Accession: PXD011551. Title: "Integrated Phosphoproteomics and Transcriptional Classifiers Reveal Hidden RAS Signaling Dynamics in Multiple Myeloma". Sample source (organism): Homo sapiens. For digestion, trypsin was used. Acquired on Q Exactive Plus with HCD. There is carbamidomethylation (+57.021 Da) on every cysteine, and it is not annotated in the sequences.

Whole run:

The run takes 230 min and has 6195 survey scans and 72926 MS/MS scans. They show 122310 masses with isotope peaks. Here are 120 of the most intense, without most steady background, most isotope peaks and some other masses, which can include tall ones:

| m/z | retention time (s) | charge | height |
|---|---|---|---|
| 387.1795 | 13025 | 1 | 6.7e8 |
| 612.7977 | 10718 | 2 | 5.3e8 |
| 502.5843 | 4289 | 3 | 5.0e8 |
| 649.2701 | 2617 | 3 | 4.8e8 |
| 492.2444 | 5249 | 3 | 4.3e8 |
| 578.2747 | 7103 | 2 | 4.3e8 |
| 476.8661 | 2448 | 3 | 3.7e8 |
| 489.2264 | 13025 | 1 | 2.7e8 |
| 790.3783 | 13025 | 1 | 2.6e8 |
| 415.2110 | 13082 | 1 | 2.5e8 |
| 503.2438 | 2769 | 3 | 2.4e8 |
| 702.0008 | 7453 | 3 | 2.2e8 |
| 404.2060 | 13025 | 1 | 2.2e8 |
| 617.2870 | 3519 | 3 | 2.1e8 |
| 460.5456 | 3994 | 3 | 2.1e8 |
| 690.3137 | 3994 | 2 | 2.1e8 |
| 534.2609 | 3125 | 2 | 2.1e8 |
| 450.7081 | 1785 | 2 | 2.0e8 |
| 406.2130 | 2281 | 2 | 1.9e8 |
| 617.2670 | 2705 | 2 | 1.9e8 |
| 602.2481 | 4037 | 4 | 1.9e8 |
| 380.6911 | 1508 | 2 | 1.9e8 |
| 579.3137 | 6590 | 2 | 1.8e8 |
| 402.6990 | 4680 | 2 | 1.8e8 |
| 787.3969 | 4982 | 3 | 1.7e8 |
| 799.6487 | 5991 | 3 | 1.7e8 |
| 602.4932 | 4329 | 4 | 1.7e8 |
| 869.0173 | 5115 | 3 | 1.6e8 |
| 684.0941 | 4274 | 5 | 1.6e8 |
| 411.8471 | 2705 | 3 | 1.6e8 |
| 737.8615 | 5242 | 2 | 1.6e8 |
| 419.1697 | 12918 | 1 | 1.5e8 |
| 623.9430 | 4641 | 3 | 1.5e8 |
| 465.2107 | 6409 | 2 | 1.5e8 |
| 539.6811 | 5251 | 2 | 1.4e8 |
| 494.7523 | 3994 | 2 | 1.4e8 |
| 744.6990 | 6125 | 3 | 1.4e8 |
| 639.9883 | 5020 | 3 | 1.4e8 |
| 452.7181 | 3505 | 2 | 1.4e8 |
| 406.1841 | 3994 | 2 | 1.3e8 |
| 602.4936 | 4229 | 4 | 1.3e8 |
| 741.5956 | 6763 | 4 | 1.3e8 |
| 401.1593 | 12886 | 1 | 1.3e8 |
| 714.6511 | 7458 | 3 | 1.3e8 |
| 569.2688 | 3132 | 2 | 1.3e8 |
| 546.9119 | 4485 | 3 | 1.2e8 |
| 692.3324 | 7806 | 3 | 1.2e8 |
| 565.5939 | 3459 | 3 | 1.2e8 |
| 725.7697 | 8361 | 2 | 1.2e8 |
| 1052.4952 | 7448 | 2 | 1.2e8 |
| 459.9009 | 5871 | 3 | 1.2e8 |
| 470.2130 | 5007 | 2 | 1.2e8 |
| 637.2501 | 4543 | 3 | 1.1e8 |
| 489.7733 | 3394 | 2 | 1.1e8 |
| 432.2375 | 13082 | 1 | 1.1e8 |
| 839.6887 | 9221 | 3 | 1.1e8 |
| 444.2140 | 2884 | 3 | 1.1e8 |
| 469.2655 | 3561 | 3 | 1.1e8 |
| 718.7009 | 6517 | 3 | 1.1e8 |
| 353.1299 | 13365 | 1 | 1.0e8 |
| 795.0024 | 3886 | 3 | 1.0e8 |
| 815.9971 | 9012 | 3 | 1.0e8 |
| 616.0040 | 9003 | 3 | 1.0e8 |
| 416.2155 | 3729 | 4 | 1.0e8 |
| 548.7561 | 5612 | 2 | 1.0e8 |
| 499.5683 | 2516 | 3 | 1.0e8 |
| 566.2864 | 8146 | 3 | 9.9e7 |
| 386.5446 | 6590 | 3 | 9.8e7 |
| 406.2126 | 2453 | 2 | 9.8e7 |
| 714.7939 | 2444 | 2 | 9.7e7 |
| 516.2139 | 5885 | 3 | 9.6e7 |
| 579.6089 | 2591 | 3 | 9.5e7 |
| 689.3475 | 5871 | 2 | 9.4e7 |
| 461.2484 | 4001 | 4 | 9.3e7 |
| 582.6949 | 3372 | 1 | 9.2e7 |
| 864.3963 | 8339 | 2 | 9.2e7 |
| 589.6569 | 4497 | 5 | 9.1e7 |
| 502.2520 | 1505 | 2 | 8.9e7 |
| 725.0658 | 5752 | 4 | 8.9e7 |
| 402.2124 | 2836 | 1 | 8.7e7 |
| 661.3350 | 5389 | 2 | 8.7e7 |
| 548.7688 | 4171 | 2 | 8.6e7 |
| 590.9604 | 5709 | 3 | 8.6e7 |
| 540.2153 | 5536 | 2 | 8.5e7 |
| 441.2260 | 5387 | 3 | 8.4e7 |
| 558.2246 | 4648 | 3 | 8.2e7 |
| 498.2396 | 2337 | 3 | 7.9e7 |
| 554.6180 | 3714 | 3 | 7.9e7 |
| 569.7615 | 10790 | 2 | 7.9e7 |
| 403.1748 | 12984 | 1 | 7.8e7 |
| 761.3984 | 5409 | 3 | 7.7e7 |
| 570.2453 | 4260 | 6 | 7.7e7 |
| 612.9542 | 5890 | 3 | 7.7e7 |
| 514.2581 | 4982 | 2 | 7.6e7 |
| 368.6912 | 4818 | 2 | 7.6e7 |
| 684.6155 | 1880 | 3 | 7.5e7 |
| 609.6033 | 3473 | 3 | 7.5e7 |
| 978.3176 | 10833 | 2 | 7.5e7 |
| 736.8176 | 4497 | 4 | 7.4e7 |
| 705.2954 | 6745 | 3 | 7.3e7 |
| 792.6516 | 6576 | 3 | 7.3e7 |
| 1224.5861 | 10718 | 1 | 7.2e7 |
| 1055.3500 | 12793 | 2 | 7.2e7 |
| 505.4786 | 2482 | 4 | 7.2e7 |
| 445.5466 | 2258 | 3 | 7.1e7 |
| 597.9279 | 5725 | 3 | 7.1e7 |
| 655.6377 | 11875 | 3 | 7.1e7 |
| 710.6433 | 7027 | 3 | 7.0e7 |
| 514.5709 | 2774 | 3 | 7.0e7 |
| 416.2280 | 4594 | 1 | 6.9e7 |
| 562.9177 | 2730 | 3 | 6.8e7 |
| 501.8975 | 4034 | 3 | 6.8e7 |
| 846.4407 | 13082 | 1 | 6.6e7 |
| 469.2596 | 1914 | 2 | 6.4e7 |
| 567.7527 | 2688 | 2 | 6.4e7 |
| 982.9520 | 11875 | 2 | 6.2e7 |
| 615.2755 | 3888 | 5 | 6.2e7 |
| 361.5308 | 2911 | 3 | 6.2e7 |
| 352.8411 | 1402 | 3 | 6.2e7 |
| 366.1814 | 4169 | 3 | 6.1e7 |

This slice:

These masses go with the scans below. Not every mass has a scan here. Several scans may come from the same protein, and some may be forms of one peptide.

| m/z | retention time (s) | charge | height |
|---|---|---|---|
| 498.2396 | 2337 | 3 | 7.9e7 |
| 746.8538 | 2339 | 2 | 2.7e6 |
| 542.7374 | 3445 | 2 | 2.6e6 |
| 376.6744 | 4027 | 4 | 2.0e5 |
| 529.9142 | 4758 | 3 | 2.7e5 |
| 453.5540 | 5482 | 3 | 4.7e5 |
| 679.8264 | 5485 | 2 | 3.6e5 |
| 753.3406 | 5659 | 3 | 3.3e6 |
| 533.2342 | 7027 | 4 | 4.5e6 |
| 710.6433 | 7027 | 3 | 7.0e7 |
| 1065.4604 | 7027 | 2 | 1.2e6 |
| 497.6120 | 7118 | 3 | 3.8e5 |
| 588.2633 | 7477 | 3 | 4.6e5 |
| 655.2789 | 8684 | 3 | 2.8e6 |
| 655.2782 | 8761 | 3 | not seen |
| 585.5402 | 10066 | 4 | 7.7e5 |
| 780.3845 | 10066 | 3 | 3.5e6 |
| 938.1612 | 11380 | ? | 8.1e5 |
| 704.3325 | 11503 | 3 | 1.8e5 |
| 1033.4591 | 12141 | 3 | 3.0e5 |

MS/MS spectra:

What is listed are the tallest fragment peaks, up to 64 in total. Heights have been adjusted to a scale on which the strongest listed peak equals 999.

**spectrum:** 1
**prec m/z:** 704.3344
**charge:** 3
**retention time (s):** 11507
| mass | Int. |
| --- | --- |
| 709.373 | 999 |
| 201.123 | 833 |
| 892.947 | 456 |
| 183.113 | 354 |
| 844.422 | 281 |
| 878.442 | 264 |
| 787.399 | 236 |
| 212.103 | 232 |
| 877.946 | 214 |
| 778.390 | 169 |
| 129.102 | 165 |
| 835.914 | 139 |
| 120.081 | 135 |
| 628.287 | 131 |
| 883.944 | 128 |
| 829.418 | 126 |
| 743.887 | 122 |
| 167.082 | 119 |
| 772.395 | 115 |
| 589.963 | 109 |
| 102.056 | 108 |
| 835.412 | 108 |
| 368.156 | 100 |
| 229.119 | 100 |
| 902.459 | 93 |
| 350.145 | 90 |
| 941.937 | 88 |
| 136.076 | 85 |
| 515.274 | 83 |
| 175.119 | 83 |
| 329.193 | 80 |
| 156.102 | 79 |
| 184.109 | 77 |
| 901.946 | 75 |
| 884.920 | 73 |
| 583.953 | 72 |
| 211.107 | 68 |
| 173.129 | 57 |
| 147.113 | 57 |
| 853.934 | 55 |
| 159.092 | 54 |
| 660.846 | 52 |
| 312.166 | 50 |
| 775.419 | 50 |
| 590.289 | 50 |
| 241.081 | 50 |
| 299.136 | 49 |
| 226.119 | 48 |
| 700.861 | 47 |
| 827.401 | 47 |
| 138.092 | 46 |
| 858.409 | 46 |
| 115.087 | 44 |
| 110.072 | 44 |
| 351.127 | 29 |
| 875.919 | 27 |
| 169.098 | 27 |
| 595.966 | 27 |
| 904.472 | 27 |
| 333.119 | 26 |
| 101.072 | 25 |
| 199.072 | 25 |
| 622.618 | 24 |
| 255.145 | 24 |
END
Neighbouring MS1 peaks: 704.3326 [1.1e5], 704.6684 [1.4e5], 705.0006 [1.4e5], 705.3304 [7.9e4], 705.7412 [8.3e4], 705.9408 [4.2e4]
Peak identities: {"y1": 175.119, "y3": 329.193, "y4": 515.274, "y6": 775.419, "y7": 904.472, "y10++": 660.846, "y11++": 709.373, "y15++": 941.937, "b2": 229.119, "y2-NH3": 255.145, "y3-NH3": 312.166, "y11-NH3++": 700.861, "y12-H3PO4++": 743.887, "y13-H3PO4++": 787.399, "y14-H3PO4++": 844.422, "y15-H3PO4++": 892.947, "b2-H2O": 211.107, "a1": 102.056, "a2": 201.123, "internal PN-CO": 184.109, "internal PN": 212.103, "internal PNS": 299.136, "imm(F)": 120.081, "imm(Y)": 136.076, "imm(W)": 159.092}
Matches:
  EVPNSS(+79.97)PPRYEFLWGPR (confidence 90%)

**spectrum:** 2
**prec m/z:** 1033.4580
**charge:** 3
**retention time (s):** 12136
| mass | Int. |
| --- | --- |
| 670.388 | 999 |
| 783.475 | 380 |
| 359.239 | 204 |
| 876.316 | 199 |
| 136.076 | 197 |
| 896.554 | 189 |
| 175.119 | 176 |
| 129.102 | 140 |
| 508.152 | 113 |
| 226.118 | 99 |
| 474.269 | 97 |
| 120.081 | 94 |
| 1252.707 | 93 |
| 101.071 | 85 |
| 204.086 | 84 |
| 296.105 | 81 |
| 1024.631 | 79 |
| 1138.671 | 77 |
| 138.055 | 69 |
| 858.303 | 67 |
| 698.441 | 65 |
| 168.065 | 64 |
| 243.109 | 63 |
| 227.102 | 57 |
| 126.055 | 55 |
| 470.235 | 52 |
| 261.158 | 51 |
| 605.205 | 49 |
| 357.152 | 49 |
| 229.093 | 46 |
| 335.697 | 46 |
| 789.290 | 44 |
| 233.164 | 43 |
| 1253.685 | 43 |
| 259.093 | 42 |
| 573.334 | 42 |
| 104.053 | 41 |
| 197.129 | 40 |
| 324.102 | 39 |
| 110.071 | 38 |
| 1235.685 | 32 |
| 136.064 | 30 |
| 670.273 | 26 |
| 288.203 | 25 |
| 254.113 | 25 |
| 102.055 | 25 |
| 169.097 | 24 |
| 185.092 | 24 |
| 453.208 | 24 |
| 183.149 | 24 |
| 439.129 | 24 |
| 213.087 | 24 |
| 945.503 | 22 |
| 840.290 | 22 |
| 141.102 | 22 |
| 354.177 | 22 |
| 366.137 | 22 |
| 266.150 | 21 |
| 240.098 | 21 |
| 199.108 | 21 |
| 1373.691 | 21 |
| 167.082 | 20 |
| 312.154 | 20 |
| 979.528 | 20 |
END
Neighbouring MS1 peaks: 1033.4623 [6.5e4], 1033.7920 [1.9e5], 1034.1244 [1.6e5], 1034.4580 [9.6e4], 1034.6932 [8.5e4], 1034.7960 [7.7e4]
Peak identities: {"y1": 175.119, "y2": 288.203, "y3": 359.239, "y4": 474.269, "y5": 573.334, "y6": 670.388, "y6++": 335.697, "y7": 783.475, "y8": 896.554, "y9": 1024.631, "y10": 1138.671, "y11": 1252.707, "b2": 324.102, "b3": 439.129, "y11-NH3": 1235.685, "b4-H3PO4": 508.152, "b5-H3PO4": 605.205, "b7-H3PO4": 789.290, "b8-H3PO4": 876.316, "a2": 296.105, "internal PS-H2O": 167.082, "internal PS": 185.092, "internal PV": 197.129, "internal PE-CO": 199.108, "internal PE": 227.102, "internal NN": 229.093, "internal NQ": 243.109, "internal PVD": 312.154, "internal NNQ": 357.152, "internal INNQ": 470.235, "imm(Q)": 101.071, "imm(E)": 102.055, "imm(M)": 104.053, "imm(Y)": 136.076}
Matches:
  CYDS(+79.97)PPSSPEMNNSSINNQLLPVDAIR (confidence 80%)
  CYDSPPSS(+79.97)PEMNNSSINNQLLPVDAIR (confidence 10%)
Same sequence; the site is what is uncertain.

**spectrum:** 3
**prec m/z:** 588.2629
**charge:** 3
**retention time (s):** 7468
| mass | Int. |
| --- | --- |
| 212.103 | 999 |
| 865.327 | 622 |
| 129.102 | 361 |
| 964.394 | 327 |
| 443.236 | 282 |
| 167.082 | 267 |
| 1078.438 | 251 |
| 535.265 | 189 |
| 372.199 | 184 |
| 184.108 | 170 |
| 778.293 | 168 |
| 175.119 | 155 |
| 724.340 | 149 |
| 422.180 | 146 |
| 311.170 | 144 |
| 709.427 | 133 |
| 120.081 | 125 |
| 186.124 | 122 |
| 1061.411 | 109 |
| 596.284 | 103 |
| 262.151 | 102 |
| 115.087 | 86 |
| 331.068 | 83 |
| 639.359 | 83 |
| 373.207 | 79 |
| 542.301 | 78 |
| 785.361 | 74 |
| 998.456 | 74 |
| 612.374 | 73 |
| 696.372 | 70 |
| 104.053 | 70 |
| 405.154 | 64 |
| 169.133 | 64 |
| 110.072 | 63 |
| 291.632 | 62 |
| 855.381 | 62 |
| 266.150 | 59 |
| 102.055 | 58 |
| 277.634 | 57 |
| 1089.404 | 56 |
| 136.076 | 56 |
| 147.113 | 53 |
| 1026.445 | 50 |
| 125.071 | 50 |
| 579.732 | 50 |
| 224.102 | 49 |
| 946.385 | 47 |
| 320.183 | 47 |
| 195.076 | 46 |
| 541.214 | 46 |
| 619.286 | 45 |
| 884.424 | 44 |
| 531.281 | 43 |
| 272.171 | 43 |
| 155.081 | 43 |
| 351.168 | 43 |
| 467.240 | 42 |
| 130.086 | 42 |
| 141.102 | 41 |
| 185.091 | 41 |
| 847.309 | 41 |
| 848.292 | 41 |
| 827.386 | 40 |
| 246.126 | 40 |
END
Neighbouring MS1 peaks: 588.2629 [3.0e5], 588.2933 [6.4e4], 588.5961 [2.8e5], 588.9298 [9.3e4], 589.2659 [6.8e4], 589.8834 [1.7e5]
Peak identities: {"y1": 175.119, "y5": 541.214, "b3": 467.240, "b4": 596.284, "b5": 724.340, "b6": 855.381, "b8": 1026.445, "y4-H3PO4": 372.199, "y5-H3PO4": 443.236, "y6-H3PO4": 542.301, "y7-H3PO4": 639.359, "y7-H3PO4++": 320.183, "y8-H3PO4": 696.372, "y11-H3PO4++": 535.265, "a6": 827.386, "a8": 998.456, "imm(E)": 102.055, "imm(M)": 104.053, "imm(F)": 120.081, "imm(Y)": 136.076}
Matches:
  RFYEQMNGPVAGAS(+79.97)R (confidence 99%)

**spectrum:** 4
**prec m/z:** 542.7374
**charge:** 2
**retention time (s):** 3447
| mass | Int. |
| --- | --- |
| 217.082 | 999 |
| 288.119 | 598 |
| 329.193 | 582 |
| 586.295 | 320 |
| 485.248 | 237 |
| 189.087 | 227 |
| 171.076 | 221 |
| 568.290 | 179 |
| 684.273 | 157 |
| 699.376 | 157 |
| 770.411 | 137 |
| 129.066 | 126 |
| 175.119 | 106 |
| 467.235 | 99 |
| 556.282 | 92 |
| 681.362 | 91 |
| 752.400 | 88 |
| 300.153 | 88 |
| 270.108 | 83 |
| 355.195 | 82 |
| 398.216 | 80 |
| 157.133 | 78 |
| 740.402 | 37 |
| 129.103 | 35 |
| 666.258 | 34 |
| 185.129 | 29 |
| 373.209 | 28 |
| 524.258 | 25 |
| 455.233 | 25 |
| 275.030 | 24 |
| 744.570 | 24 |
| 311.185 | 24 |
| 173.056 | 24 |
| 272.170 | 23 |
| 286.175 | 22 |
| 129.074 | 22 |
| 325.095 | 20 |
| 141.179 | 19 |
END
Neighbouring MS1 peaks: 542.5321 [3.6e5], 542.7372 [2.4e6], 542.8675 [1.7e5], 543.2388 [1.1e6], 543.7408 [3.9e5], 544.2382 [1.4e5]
Peak identities: {"y1": 175.119, "y3": 329.193, "y6": 684.273, "b2": 217.082, "b3": 288.119, "y4-H3PO4": 398.216, "y5-H3PO4": 485.248, "y6-H3PO4": 586.295, "y6-H2O": 666.258, "y7-H3PO4": 699.376, "y8-H3PO4": 770.411, "b3-H2O": 270.108, "a2": 189.087, "internal AL-CO": 157.133, "internal AL": 185.129, "internal ALT": 286.175, "internal DAL": 300.153, "internal ALTS": 373.209}
Matches:
  TDALTSS(+79.97)PGR (confidence 98%)

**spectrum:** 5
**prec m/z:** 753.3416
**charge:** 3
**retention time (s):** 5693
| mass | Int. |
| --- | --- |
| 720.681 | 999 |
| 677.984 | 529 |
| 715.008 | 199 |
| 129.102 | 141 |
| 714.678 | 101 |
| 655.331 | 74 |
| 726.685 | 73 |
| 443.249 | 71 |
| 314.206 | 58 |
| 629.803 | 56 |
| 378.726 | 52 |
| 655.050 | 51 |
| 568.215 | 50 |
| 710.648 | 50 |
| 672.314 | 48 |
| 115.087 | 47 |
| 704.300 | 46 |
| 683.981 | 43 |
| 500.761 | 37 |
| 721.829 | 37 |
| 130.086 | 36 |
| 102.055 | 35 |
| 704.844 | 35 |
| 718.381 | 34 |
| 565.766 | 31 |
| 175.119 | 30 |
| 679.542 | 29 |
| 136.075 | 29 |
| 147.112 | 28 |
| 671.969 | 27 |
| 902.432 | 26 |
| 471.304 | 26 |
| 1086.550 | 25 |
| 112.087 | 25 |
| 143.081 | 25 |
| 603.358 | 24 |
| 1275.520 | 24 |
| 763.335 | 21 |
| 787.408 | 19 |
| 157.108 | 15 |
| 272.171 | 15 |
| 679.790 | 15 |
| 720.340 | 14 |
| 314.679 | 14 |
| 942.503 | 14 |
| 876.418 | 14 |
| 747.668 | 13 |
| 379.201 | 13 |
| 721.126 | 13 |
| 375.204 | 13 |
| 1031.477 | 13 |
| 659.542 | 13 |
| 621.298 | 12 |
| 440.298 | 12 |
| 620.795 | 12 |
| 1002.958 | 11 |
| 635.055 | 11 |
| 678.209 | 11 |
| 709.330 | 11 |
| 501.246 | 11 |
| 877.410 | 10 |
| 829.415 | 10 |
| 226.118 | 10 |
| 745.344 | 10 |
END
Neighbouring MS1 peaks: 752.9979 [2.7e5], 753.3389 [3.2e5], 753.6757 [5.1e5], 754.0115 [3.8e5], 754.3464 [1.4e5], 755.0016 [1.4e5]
Peak identities: {"y1": 147.112, "y4": 471.304, "y5++": 314.206, "y6++": 378.726, "y7++": 443.249, "y8++": 500.761, "y10++": 629.803, "b4": 440.298, "b5": 603.358, "b6": 718.381, "y1-H2O": 129.102, "y1-NH3": 130.086, "y10-H2O++": 620.795, "y12-H3PO4++": 721.829, "b7-H3PO4": 787.408, "b8-H3PO4": 902.432, "b9-H3PO4": 1031.477, "prec-H3PO4+++": 720.681, "prec-NH3+++": 747.668, "imm(E)": 102.055, "imm(R-NH3)": 112.087, "imm(Y)": 136.075, "y10-H2O++ isotope": 621.298}
Matches:
  RGLLYDS(+79.97)DEEDEERPARK (confidence 99%)

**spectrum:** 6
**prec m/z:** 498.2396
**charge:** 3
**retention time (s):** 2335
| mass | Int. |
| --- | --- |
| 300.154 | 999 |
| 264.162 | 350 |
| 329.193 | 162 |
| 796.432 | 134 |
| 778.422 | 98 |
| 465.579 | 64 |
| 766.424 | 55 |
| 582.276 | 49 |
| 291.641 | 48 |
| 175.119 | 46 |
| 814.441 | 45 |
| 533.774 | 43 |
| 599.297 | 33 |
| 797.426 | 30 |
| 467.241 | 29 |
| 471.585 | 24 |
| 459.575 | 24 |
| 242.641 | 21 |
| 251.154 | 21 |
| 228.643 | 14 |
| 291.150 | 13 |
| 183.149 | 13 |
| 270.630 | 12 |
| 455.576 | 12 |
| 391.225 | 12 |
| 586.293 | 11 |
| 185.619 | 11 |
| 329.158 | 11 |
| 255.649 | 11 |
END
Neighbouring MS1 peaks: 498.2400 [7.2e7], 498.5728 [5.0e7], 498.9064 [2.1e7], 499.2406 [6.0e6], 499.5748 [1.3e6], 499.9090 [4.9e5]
Peak identities: {"y1": 175.119, "y3": 329.193, "b3++": 185.619, "b4++": 242.641, "b5": 599.297, "b5++": 300.154, "y6-H3PO4": 586.293, "y8-H3PO4": 796.432, "b5-NH3": 582.276, "b5-H2O++": 291.150, "b5-NH3++": 291.641, "b10-H3PO4++": 533.774, "prec-H3PO4+++": 465.579}
Matches:
  RRGNDPLTSS(+79.97)PGR (confidence 80%)
  RRGNDPLTS(+79.97)SPGR (confidence 15%)
  RRGNDPLT(+79.97)SSPGR (confidence 5%)
Same sequence; the site is what is uncertain.

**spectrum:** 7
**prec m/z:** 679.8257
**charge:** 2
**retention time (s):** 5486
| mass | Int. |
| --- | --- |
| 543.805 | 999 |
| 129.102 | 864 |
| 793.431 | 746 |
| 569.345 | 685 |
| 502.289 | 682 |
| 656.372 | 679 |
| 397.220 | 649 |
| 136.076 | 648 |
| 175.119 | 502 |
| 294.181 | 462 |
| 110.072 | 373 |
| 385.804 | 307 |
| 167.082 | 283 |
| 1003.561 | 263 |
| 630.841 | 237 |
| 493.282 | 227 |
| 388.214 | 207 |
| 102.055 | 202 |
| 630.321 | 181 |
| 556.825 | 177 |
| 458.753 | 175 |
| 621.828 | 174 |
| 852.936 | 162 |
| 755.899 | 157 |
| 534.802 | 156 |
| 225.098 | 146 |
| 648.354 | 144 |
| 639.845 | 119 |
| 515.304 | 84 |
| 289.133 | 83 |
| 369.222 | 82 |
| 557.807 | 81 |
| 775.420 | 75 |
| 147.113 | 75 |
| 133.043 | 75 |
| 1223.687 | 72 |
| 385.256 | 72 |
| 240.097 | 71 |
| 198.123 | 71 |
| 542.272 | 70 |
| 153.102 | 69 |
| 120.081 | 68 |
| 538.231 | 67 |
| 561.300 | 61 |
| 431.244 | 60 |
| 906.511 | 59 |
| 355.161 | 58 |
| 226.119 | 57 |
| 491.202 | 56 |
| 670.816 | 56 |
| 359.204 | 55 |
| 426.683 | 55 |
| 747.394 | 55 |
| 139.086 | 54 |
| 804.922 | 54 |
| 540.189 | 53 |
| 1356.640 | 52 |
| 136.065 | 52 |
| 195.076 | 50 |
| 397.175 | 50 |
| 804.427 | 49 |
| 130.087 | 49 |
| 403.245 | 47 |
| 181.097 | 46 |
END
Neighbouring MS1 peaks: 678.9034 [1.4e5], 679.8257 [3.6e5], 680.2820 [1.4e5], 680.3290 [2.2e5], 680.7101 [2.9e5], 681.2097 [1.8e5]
Peak identities: {"y1": 175.119, "y3": 385.256, "y5": 569.345, "y6": 656.372, "y7": 793.431, "y7++": 397.220, "y8": 906.511, "y9": 1003.561, "y9++": 502.289, "y7-H2O": 775.420, "y7-H2O++": 388.214, "y9-H2O++": 493.282, "y10-H3PO4++": 543.805, "b4-H3PO4": 355.161, "prec-H3PO4++": 630.841, "prec-H2O++": 670.816, "internal HS": 225.098, "imm(H)": 110.072}
Matches:
  SST(+79.97)PLHSPSPIR (confidence 90%)
  S(+79.97)STPLHSPSPIR (confidence 5%)
Same sequence; the site is what is uncertain.

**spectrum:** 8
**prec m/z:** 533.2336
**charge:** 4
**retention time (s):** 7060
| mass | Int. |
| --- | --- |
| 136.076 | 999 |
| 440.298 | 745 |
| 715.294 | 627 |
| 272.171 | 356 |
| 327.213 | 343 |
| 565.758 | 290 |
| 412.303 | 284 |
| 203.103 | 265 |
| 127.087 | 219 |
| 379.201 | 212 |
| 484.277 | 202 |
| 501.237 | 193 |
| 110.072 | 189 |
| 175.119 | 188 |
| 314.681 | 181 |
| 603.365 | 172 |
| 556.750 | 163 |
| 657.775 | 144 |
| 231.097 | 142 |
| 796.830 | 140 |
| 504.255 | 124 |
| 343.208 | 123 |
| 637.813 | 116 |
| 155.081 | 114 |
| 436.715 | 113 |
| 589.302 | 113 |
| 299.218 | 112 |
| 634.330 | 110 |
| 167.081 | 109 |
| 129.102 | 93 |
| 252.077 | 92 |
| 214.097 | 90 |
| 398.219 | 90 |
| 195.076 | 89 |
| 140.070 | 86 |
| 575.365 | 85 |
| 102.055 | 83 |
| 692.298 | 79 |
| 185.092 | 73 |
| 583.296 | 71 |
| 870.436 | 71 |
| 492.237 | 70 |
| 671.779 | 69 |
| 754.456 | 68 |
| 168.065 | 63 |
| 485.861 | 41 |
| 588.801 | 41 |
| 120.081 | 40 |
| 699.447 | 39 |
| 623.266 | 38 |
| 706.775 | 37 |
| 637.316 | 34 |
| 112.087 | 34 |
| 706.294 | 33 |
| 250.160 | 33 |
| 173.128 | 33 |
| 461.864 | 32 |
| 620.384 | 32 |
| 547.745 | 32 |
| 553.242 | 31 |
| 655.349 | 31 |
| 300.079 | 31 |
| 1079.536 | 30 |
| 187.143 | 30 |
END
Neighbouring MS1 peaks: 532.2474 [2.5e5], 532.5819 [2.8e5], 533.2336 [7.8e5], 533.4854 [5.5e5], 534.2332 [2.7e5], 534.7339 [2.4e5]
Against scan 5, this peptide measures about 128.10 Da lighter. Recurring here: scan 5's b4 and b5. Shifted by that mass, divided by the ion's charge: scan 5's y4 to 343.208 (y3 here), y5++ to 250.160 (y4++ here), y6++ to 314.681 (y5++ here), y7++ to 379.201 (y6++ here), y8++ to 436.715 (y7++ here).
Peak identities: {"y1": 175.119, "y3": 343.208, "y4++": 250.160, "y5++": 314.681, "y6++": 379.201, "y7++": 436.715, "y8++": 501.237, "y9++": 565.758, "y10++": 623.266, "y11++": 706.775, "b3": 327.213, "b4": 440.298, "b5": 603.365, "y8-H2O++": 492.237, "y9-H2O++": 556.750, "y11-H3PO4++": 657.775, "y12-H3PO4++": 715.294, "y13-H3PO4++": 796.830, "a3": 299.218, "a4": 412.303, "a5": 575.365, "imm(E)": 102.055, "imm(R-NH3)": 112.087, "imm(Y)": 136.076}
Matches:
  RGLLYDS(+79.97)DEEDEERPAR (confidence 99%)

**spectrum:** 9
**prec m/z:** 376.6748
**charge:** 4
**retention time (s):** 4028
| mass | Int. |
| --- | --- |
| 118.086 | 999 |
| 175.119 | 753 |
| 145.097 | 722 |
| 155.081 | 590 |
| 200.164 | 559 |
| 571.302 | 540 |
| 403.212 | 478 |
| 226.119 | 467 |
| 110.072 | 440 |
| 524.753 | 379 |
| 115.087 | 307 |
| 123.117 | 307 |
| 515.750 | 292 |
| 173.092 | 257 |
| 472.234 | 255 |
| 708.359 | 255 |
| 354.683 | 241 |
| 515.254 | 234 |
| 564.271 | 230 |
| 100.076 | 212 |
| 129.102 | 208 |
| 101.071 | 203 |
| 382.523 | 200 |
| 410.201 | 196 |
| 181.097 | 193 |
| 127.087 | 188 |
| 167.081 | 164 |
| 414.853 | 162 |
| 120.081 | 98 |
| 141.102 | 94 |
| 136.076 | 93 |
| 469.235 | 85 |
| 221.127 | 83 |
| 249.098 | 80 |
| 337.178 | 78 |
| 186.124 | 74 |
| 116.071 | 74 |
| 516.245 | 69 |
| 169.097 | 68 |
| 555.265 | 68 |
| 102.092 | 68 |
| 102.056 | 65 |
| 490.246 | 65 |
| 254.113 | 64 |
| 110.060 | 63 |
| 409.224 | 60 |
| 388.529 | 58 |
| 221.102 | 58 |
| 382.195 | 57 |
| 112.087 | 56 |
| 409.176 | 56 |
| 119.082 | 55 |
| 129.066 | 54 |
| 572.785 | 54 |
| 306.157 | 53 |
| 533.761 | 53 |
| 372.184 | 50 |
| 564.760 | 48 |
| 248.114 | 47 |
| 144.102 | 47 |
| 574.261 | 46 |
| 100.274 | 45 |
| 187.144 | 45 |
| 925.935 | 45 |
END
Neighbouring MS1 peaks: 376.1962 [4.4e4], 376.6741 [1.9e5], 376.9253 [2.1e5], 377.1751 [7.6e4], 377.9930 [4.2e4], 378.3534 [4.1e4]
Peak identities: {"y1": 175.119, "y2": 306.157, "y3": 403.212, "b2": 173.092, "b5": 469.235, "y4-H3PO4": 472.234, "y5-H3PO4": 571.302, "y6-H3PO4": 708.359, "y6-H3PO4++": 354.683, "b2-H2O": 155.081, "b3-H2O": 226.119, "a2": 145.097, "internal AP-CO": 141.102, "internal AP": 169.097, "imm(Q)": 101.071, "imm(H)": 110.072, "imm(R-NH3)": 112.087}
Matches:
  ATAPQTQHVS(+79.97)PMR (confidence 99%)

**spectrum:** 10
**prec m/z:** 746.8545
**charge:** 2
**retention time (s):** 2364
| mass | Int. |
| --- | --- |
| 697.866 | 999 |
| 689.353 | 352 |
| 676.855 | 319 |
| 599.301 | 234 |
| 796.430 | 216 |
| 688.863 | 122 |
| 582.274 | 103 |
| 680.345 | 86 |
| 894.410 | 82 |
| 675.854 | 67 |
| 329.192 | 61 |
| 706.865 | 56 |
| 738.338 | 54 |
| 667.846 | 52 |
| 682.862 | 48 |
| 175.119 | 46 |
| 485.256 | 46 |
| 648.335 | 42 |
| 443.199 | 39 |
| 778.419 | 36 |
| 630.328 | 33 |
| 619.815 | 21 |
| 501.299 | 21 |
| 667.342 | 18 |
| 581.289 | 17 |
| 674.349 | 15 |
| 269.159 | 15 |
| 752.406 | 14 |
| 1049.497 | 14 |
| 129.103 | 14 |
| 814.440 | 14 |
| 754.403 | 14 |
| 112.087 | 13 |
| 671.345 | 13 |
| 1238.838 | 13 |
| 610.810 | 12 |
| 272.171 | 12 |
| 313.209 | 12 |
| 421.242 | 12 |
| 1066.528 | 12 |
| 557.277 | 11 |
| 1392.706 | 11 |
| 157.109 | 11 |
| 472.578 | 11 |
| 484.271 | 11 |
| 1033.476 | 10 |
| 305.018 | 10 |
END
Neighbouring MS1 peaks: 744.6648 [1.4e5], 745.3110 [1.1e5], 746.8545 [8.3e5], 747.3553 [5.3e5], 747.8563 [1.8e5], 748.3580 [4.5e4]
Peak identities: {"y1": 175.119, "y3": 329.192, "y8": 894.410, "b2": 313.209, "b4": 484.271, "b5": 599.301, "y1-H2O": 157.109, "y8-H3PO4": 796.430, "y12-H3PO4++": 619.815, "b5-H2O": 581.289, "b5-NH3": 582.274, "b10-H3PO4": 1066.528, "b12-H3PO4++": 610.810, "prec-H3PO4++": 697.866, "prec-NH3++": 738.338, "internal RGND": 443.199, "imm(R-NH3)": 112.087}
Matches:
  RRGNDPLTSS(+79.97)PGR (confidence 75%)
  RRGNDPLTS(+79.97)SPGR (confidence 20%)
  RRGNDPLT(+79.97)SSPGR (confidence 5%)
Same sequence; the site is what is uncertain.

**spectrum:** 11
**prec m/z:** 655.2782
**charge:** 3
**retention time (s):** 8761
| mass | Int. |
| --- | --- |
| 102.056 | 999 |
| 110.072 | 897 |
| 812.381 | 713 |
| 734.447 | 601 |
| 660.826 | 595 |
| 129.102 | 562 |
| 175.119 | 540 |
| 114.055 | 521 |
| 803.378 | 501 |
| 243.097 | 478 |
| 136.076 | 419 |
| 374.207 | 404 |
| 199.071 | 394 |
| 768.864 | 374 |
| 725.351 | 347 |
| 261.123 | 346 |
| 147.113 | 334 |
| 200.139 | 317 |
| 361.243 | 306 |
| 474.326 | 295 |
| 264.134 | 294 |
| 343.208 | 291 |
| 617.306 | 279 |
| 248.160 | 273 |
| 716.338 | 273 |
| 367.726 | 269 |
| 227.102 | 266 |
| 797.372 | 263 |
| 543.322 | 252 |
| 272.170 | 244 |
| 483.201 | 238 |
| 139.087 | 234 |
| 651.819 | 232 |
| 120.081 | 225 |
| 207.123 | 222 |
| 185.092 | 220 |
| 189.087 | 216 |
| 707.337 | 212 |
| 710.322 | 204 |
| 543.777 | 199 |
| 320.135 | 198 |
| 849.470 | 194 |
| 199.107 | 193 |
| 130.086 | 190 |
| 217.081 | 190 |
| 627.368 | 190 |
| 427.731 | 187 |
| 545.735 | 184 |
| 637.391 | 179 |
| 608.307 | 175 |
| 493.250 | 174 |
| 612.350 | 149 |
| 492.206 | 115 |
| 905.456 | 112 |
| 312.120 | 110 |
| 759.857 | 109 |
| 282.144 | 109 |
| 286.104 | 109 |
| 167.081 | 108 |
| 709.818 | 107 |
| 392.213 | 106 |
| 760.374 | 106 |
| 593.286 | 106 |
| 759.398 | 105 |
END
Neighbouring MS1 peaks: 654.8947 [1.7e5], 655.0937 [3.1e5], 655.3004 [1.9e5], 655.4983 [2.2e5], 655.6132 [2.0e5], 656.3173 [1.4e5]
Peak identities: {"y1": 175.119, "y5": 627.368, "y12++": 709.818, "b1": 114.055, "b2": 243.097, "y7-H3PO4++": 392.213, "y8-H3PO4++": 427.731, "y9-H3PO4++": 493.250, "y10-H3PO4++": 543.777, "y11-H3PO4++": 617.306, "y12-H3PO4++": 660.826, "y13-H3PO4++": 725.351, "y14-H3PO4++": 768.864, "y15-H3PO4++": 812.381, "b3-H2O": 312.120, "imm(E)": 102.056, "imm(F)": 120.081}
Matches:
  (+42.01)-AESSESFTMASS(+79.97)PAQRR (confidence 75%)
  (+42.01)-AESSESFTMAS(+79.97)SPAQRR (confidence 25%)
Same sequence; the site is what is uncertain.

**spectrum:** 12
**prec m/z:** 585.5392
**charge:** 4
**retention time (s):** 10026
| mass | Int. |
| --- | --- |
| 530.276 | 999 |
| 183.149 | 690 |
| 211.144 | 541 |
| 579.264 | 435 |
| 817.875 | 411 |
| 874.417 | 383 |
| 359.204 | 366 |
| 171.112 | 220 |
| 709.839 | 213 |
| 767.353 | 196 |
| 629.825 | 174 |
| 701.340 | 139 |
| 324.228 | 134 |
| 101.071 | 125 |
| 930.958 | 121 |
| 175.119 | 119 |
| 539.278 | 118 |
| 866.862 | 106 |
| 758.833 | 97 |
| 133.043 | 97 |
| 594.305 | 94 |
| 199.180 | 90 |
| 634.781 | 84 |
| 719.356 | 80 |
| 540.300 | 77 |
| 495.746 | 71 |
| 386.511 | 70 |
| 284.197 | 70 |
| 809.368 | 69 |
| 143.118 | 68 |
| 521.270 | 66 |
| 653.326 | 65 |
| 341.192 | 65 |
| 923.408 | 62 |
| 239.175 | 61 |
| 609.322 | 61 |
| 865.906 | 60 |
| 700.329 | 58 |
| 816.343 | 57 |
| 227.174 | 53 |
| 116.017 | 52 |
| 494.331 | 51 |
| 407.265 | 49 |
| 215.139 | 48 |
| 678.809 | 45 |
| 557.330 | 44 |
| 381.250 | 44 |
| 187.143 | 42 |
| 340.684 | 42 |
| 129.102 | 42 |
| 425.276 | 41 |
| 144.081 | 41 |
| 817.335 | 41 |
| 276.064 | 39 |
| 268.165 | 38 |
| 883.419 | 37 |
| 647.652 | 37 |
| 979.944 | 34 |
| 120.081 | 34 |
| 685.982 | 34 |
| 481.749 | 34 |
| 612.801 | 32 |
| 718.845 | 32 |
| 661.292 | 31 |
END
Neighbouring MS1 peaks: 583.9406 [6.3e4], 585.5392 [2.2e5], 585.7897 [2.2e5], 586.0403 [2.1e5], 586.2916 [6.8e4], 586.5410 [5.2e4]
Peak identities: {"y1": 175.119, "y3": 359.204, "y7": 817.335, "y10++": 579.264, "y10+++": 386.511, "y12++": 678.809, "y13++": 758.833, "y14++": 816.343, "y15++": 866.862, "y16++": 923.408, "y17++": 979.944, "y18+++": 685.982, "b2": 171.112, "b3": 284.197, "b4": 381.250, "b5": 494.331, "y3-H2O": 341.192, "y7-H3PO4": 719.356, "y9-H3PO4++": 481.749, "y10-H3PO4++": 530.276, "y11-H3PO4++": 594.305, "y11-NH3++": 634.781, "y12-H3PO4++": 629.825, "y13-H3PO4++": 709.839, "y14-H3PO4++": 767.353, "y15-H3PO4++": 817.875, "y16-H3PO4++": 874.417, "y17-H3PO4++": 930.958, "a2": 143.118, "internal LP-CO": 183.149, "internal LT-CO": 187.143, "internal LL-CO": 199.180, "internal LP": 211.144, "internal LT": 215.139, "internal LL": 227.174, "internal GLP": 268.165, "internal DC": 276.064, "internal LPL": 324.228, "internal PLLT": 425.276, "internal PLLTD": 540.300, "internal PLLTDC": 700.329, "imm(Q)": 101.071, "imm(C(cam))": 133.043}
Matches:
  LGLPLLTDCAQPSRPHGS(+79.97)PSR (confidence 98%)

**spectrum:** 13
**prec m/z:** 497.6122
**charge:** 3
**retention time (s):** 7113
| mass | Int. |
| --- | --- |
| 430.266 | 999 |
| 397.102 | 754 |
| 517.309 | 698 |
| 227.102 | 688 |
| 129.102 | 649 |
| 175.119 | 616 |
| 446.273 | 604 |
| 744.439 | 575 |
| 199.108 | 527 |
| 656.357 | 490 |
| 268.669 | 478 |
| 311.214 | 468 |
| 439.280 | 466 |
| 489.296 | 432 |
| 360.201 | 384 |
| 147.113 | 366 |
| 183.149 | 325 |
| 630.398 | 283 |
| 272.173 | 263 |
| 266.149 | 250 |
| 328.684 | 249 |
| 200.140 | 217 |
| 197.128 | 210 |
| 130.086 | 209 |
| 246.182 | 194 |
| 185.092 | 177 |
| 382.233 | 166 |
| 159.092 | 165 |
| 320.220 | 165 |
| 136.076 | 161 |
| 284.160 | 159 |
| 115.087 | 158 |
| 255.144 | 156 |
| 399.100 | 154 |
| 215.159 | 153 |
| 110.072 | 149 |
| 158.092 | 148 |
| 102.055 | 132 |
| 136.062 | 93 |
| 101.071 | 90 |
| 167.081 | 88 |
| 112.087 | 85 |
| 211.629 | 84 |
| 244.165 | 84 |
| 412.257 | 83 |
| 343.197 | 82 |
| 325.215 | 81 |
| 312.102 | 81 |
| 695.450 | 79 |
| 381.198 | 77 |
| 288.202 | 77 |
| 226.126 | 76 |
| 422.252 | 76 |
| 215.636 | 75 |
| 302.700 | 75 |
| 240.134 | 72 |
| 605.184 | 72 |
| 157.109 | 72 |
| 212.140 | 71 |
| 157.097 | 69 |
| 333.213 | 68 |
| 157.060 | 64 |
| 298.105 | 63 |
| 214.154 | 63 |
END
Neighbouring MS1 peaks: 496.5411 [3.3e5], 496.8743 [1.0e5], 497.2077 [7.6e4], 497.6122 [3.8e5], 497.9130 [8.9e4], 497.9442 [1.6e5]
Peak identities: {"y1": 175.119, "y2": 288.202, "y4": 446.273, "y5": 517.309, "y6": 630.398, "y7": 744.439, "y1-H2O": 157.109, "y1-NH3": 158.092, "b4-H3PO4": 439.280, "b5-H3PO4++": 268.669, "b6-H3PO4++": 325.215, "b7-H3PO4++": 382.233, "internal LASA": 343.197, "internal INLA": 412.257, "imm(R-NH3)": 112.087}
Matches:
  KRAT(+79.97)PINLASAIR (confidence 99%)

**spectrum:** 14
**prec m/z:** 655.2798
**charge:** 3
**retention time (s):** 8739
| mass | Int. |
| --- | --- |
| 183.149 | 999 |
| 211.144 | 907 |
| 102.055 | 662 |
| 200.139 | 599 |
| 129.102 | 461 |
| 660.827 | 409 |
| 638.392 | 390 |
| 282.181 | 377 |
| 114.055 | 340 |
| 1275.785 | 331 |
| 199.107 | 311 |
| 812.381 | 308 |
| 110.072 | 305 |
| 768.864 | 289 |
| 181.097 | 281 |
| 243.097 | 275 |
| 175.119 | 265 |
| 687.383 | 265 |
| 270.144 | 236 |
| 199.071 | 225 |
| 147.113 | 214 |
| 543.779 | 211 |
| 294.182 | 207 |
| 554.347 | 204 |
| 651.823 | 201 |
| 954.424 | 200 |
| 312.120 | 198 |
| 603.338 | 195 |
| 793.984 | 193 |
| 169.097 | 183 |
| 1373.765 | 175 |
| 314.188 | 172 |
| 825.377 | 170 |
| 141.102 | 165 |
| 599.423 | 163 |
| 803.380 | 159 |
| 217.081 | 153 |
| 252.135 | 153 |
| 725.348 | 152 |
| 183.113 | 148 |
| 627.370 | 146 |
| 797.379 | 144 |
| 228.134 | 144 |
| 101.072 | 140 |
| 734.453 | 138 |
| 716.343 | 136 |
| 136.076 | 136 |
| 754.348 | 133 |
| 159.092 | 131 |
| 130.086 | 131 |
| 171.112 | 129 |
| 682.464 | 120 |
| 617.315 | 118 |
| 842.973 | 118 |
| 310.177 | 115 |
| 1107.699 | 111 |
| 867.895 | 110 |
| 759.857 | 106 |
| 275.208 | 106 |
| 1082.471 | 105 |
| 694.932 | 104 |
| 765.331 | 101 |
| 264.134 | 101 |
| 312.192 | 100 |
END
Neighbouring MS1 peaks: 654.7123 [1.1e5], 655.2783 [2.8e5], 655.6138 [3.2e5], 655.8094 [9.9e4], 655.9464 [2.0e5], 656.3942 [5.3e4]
Peak identities: {"y1": 175.119, "y5": 627.370, "y5++": 314.188, "b1": 114.055, "b2": 243.097, "y10-H3PO4++": 543.779, "y11-H3PO4++": 617.315, "y12-H3PO4++": 660.827, "y13-H3PO4++": 725.348, "y13-H2O++": 765.331, "y14-H3PO4++": 768.864, "y15-H3PO4++": 812.381, "b3-H2O": 312.120, "imm(Q)": 101.072, "imm(E)": 102.055}
Matches:
  (+42.01)-AESSESFTMASS(+79.97)PAQRR (confidence 75%)
  (+42.01)-AESSESFTMAS(+79.97)SPAQRR (confidence 15%)
  (+42.01)-AESSESFT(+79.97)MASSPAQRR (confidence 5%)
Same sequence; the site is what is uncertain.

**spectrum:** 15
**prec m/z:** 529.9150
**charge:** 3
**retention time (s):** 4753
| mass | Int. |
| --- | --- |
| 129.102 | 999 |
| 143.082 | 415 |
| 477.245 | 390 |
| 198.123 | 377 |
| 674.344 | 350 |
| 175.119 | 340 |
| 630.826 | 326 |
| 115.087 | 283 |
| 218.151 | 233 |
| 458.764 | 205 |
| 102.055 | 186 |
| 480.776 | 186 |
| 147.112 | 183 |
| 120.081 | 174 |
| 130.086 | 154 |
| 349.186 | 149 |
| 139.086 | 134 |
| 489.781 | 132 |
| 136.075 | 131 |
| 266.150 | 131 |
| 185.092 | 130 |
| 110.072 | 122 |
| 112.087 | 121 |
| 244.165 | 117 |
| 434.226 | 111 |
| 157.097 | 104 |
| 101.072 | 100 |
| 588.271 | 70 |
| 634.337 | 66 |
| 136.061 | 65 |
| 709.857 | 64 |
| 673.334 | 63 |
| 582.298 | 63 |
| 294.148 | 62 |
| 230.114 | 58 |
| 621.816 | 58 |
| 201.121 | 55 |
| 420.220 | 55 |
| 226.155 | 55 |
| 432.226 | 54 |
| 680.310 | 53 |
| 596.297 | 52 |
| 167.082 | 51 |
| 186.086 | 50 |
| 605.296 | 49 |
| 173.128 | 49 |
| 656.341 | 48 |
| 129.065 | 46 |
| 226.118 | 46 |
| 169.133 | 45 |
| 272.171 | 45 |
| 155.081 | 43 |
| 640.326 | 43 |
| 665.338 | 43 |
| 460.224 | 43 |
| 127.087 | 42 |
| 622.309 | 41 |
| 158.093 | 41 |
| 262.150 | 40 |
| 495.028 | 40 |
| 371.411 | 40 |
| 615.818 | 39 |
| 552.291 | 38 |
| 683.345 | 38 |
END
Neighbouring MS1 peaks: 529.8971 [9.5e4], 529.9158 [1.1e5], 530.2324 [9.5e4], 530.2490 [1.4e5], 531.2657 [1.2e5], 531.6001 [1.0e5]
Peak identities: {"y1": 175.119, "y2": 262.150, "y3": 349.186, "y4": 420.220, "y5": 477.245, "y6": 605.296, "b2": 143.082, "b3": 230.114, "y1-NH3": 158.093, "y5-NH3": 460.224, "y6-NH3": 588.271, "y6-H2O++": 294.148, "y11-H3PO4++": 582.298, "y12-H3PO4++": 630.826, "y13-H3PO4++": 674.344, "y14-H3PO4++": 709.857, "a2": 115.087, "imm(Q)": 101.072, "imm(R-NH3)": 112.087, "imm(F)": 120.081}
Matches:
  AASPFRSS(+79.97)VQGASSR (confidence 65%)
  AASPFRS(+79.97)SVQGASSR (confidence 30%)
Same sequence; the site is what is uncertain.

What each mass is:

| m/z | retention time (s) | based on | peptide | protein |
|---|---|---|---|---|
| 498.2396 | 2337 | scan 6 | RRGNDPLTSS(+79.97)PGR (site uncertain) | MCM2 |
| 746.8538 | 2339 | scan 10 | RRGNDPLTSS(+79.97)PGR (site uncertain) | MCM2 |
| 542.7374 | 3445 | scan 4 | TDALTSS(+79.97)PGR | MCM2 |
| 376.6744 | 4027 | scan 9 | ATAPQTQHVS(+79.97)PMR | EEF1D |
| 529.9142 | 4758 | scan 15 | AASPFRSS(+79.97)VQGASSR (site uncertain) | BAG3 |
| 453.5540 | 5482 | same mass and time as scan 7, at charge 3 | SST(+79.97)PLHSPSPIR (site uncertain) | BAG3 |
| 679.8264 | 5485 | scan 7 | SST(+79.97)PLHSPSPIR (site uncertain) | BAG3 |
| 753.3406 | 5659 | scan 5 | RGLLYDS(+79.97)DEEDEERPARK | MCM2 |
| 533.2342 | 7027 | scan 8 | RGLLYDS(+79.97)DEEDEERPAR | MCM2 |
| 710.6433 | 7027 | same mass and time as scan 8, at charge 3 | RGLLYDS(+79.97)DEEDEERPAR | MCM2 |
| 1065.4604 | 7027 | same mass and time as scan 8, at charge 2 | RGLLYDS(+79.97)DEEDEERPAR | MCM2 |
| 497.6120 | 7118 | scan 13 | KRAT(+79.97)PINLASAIR | ELL |
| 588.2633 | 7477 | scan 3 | RFYEQMNGPVAGAS(+79.97)R | EEF1D |
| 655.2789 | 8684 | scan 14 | (+42.01)-AESSESFTMASS(+79.97)PAQRR (site uncertain) | MCM2 |
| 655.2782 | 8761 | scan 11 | (+42.01)-AESSESFTMASS(+79.97)PAQRR (site uncertain) | MCM2 |
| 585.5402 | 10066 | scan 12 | LGLPLLTDCAQPSRPHGS(+79.97)PSR | ELL |
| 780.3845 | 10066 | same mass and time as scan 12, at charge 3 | LGLPLLTDCAQPSRPHGS(+79.97)PSR | ELL |
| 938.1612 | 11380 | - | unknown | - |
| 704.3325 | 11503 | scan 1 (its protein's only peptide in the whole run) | EVPNSS(+79.97)PPRYEFLWGPR | MAGEC1 (rests on one peptide) |
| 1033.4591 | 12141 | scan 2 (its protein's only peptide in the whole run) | CYDS(+79.97)PPSSPEMNNSSINNQLLPVDAIR (site uncertain) | PALS2 (rests on one peptide) |

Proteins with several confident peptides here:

- Scans 3 and 9: 2 peptides of Elongation factor 1-delta (EEF1D, P29692). These scans cover residues 24-38 and 124-136 of its 281 residues.
- Scans 4, 5, 6, 8, 10, 11 and 14: 5 peptides of DNA replication licensing factor MCM2 (MCM2, P49736). These scans cover residues 2-30, 35-44 and 133-150 of its 904 residues.
- Scans 7 and 15: 2 peptides of BAG family molecular chaperone regulator 3 (BAG3, O95817). These scans cover residues 262-276 and 283-294 of its 575 residues.
- Scans 12 and 13: 2 peptides of RNA polymerase II elongation factor ELL (ELL, P55199). These scans cover residues 177-189 and 425-445 of its 621 residues.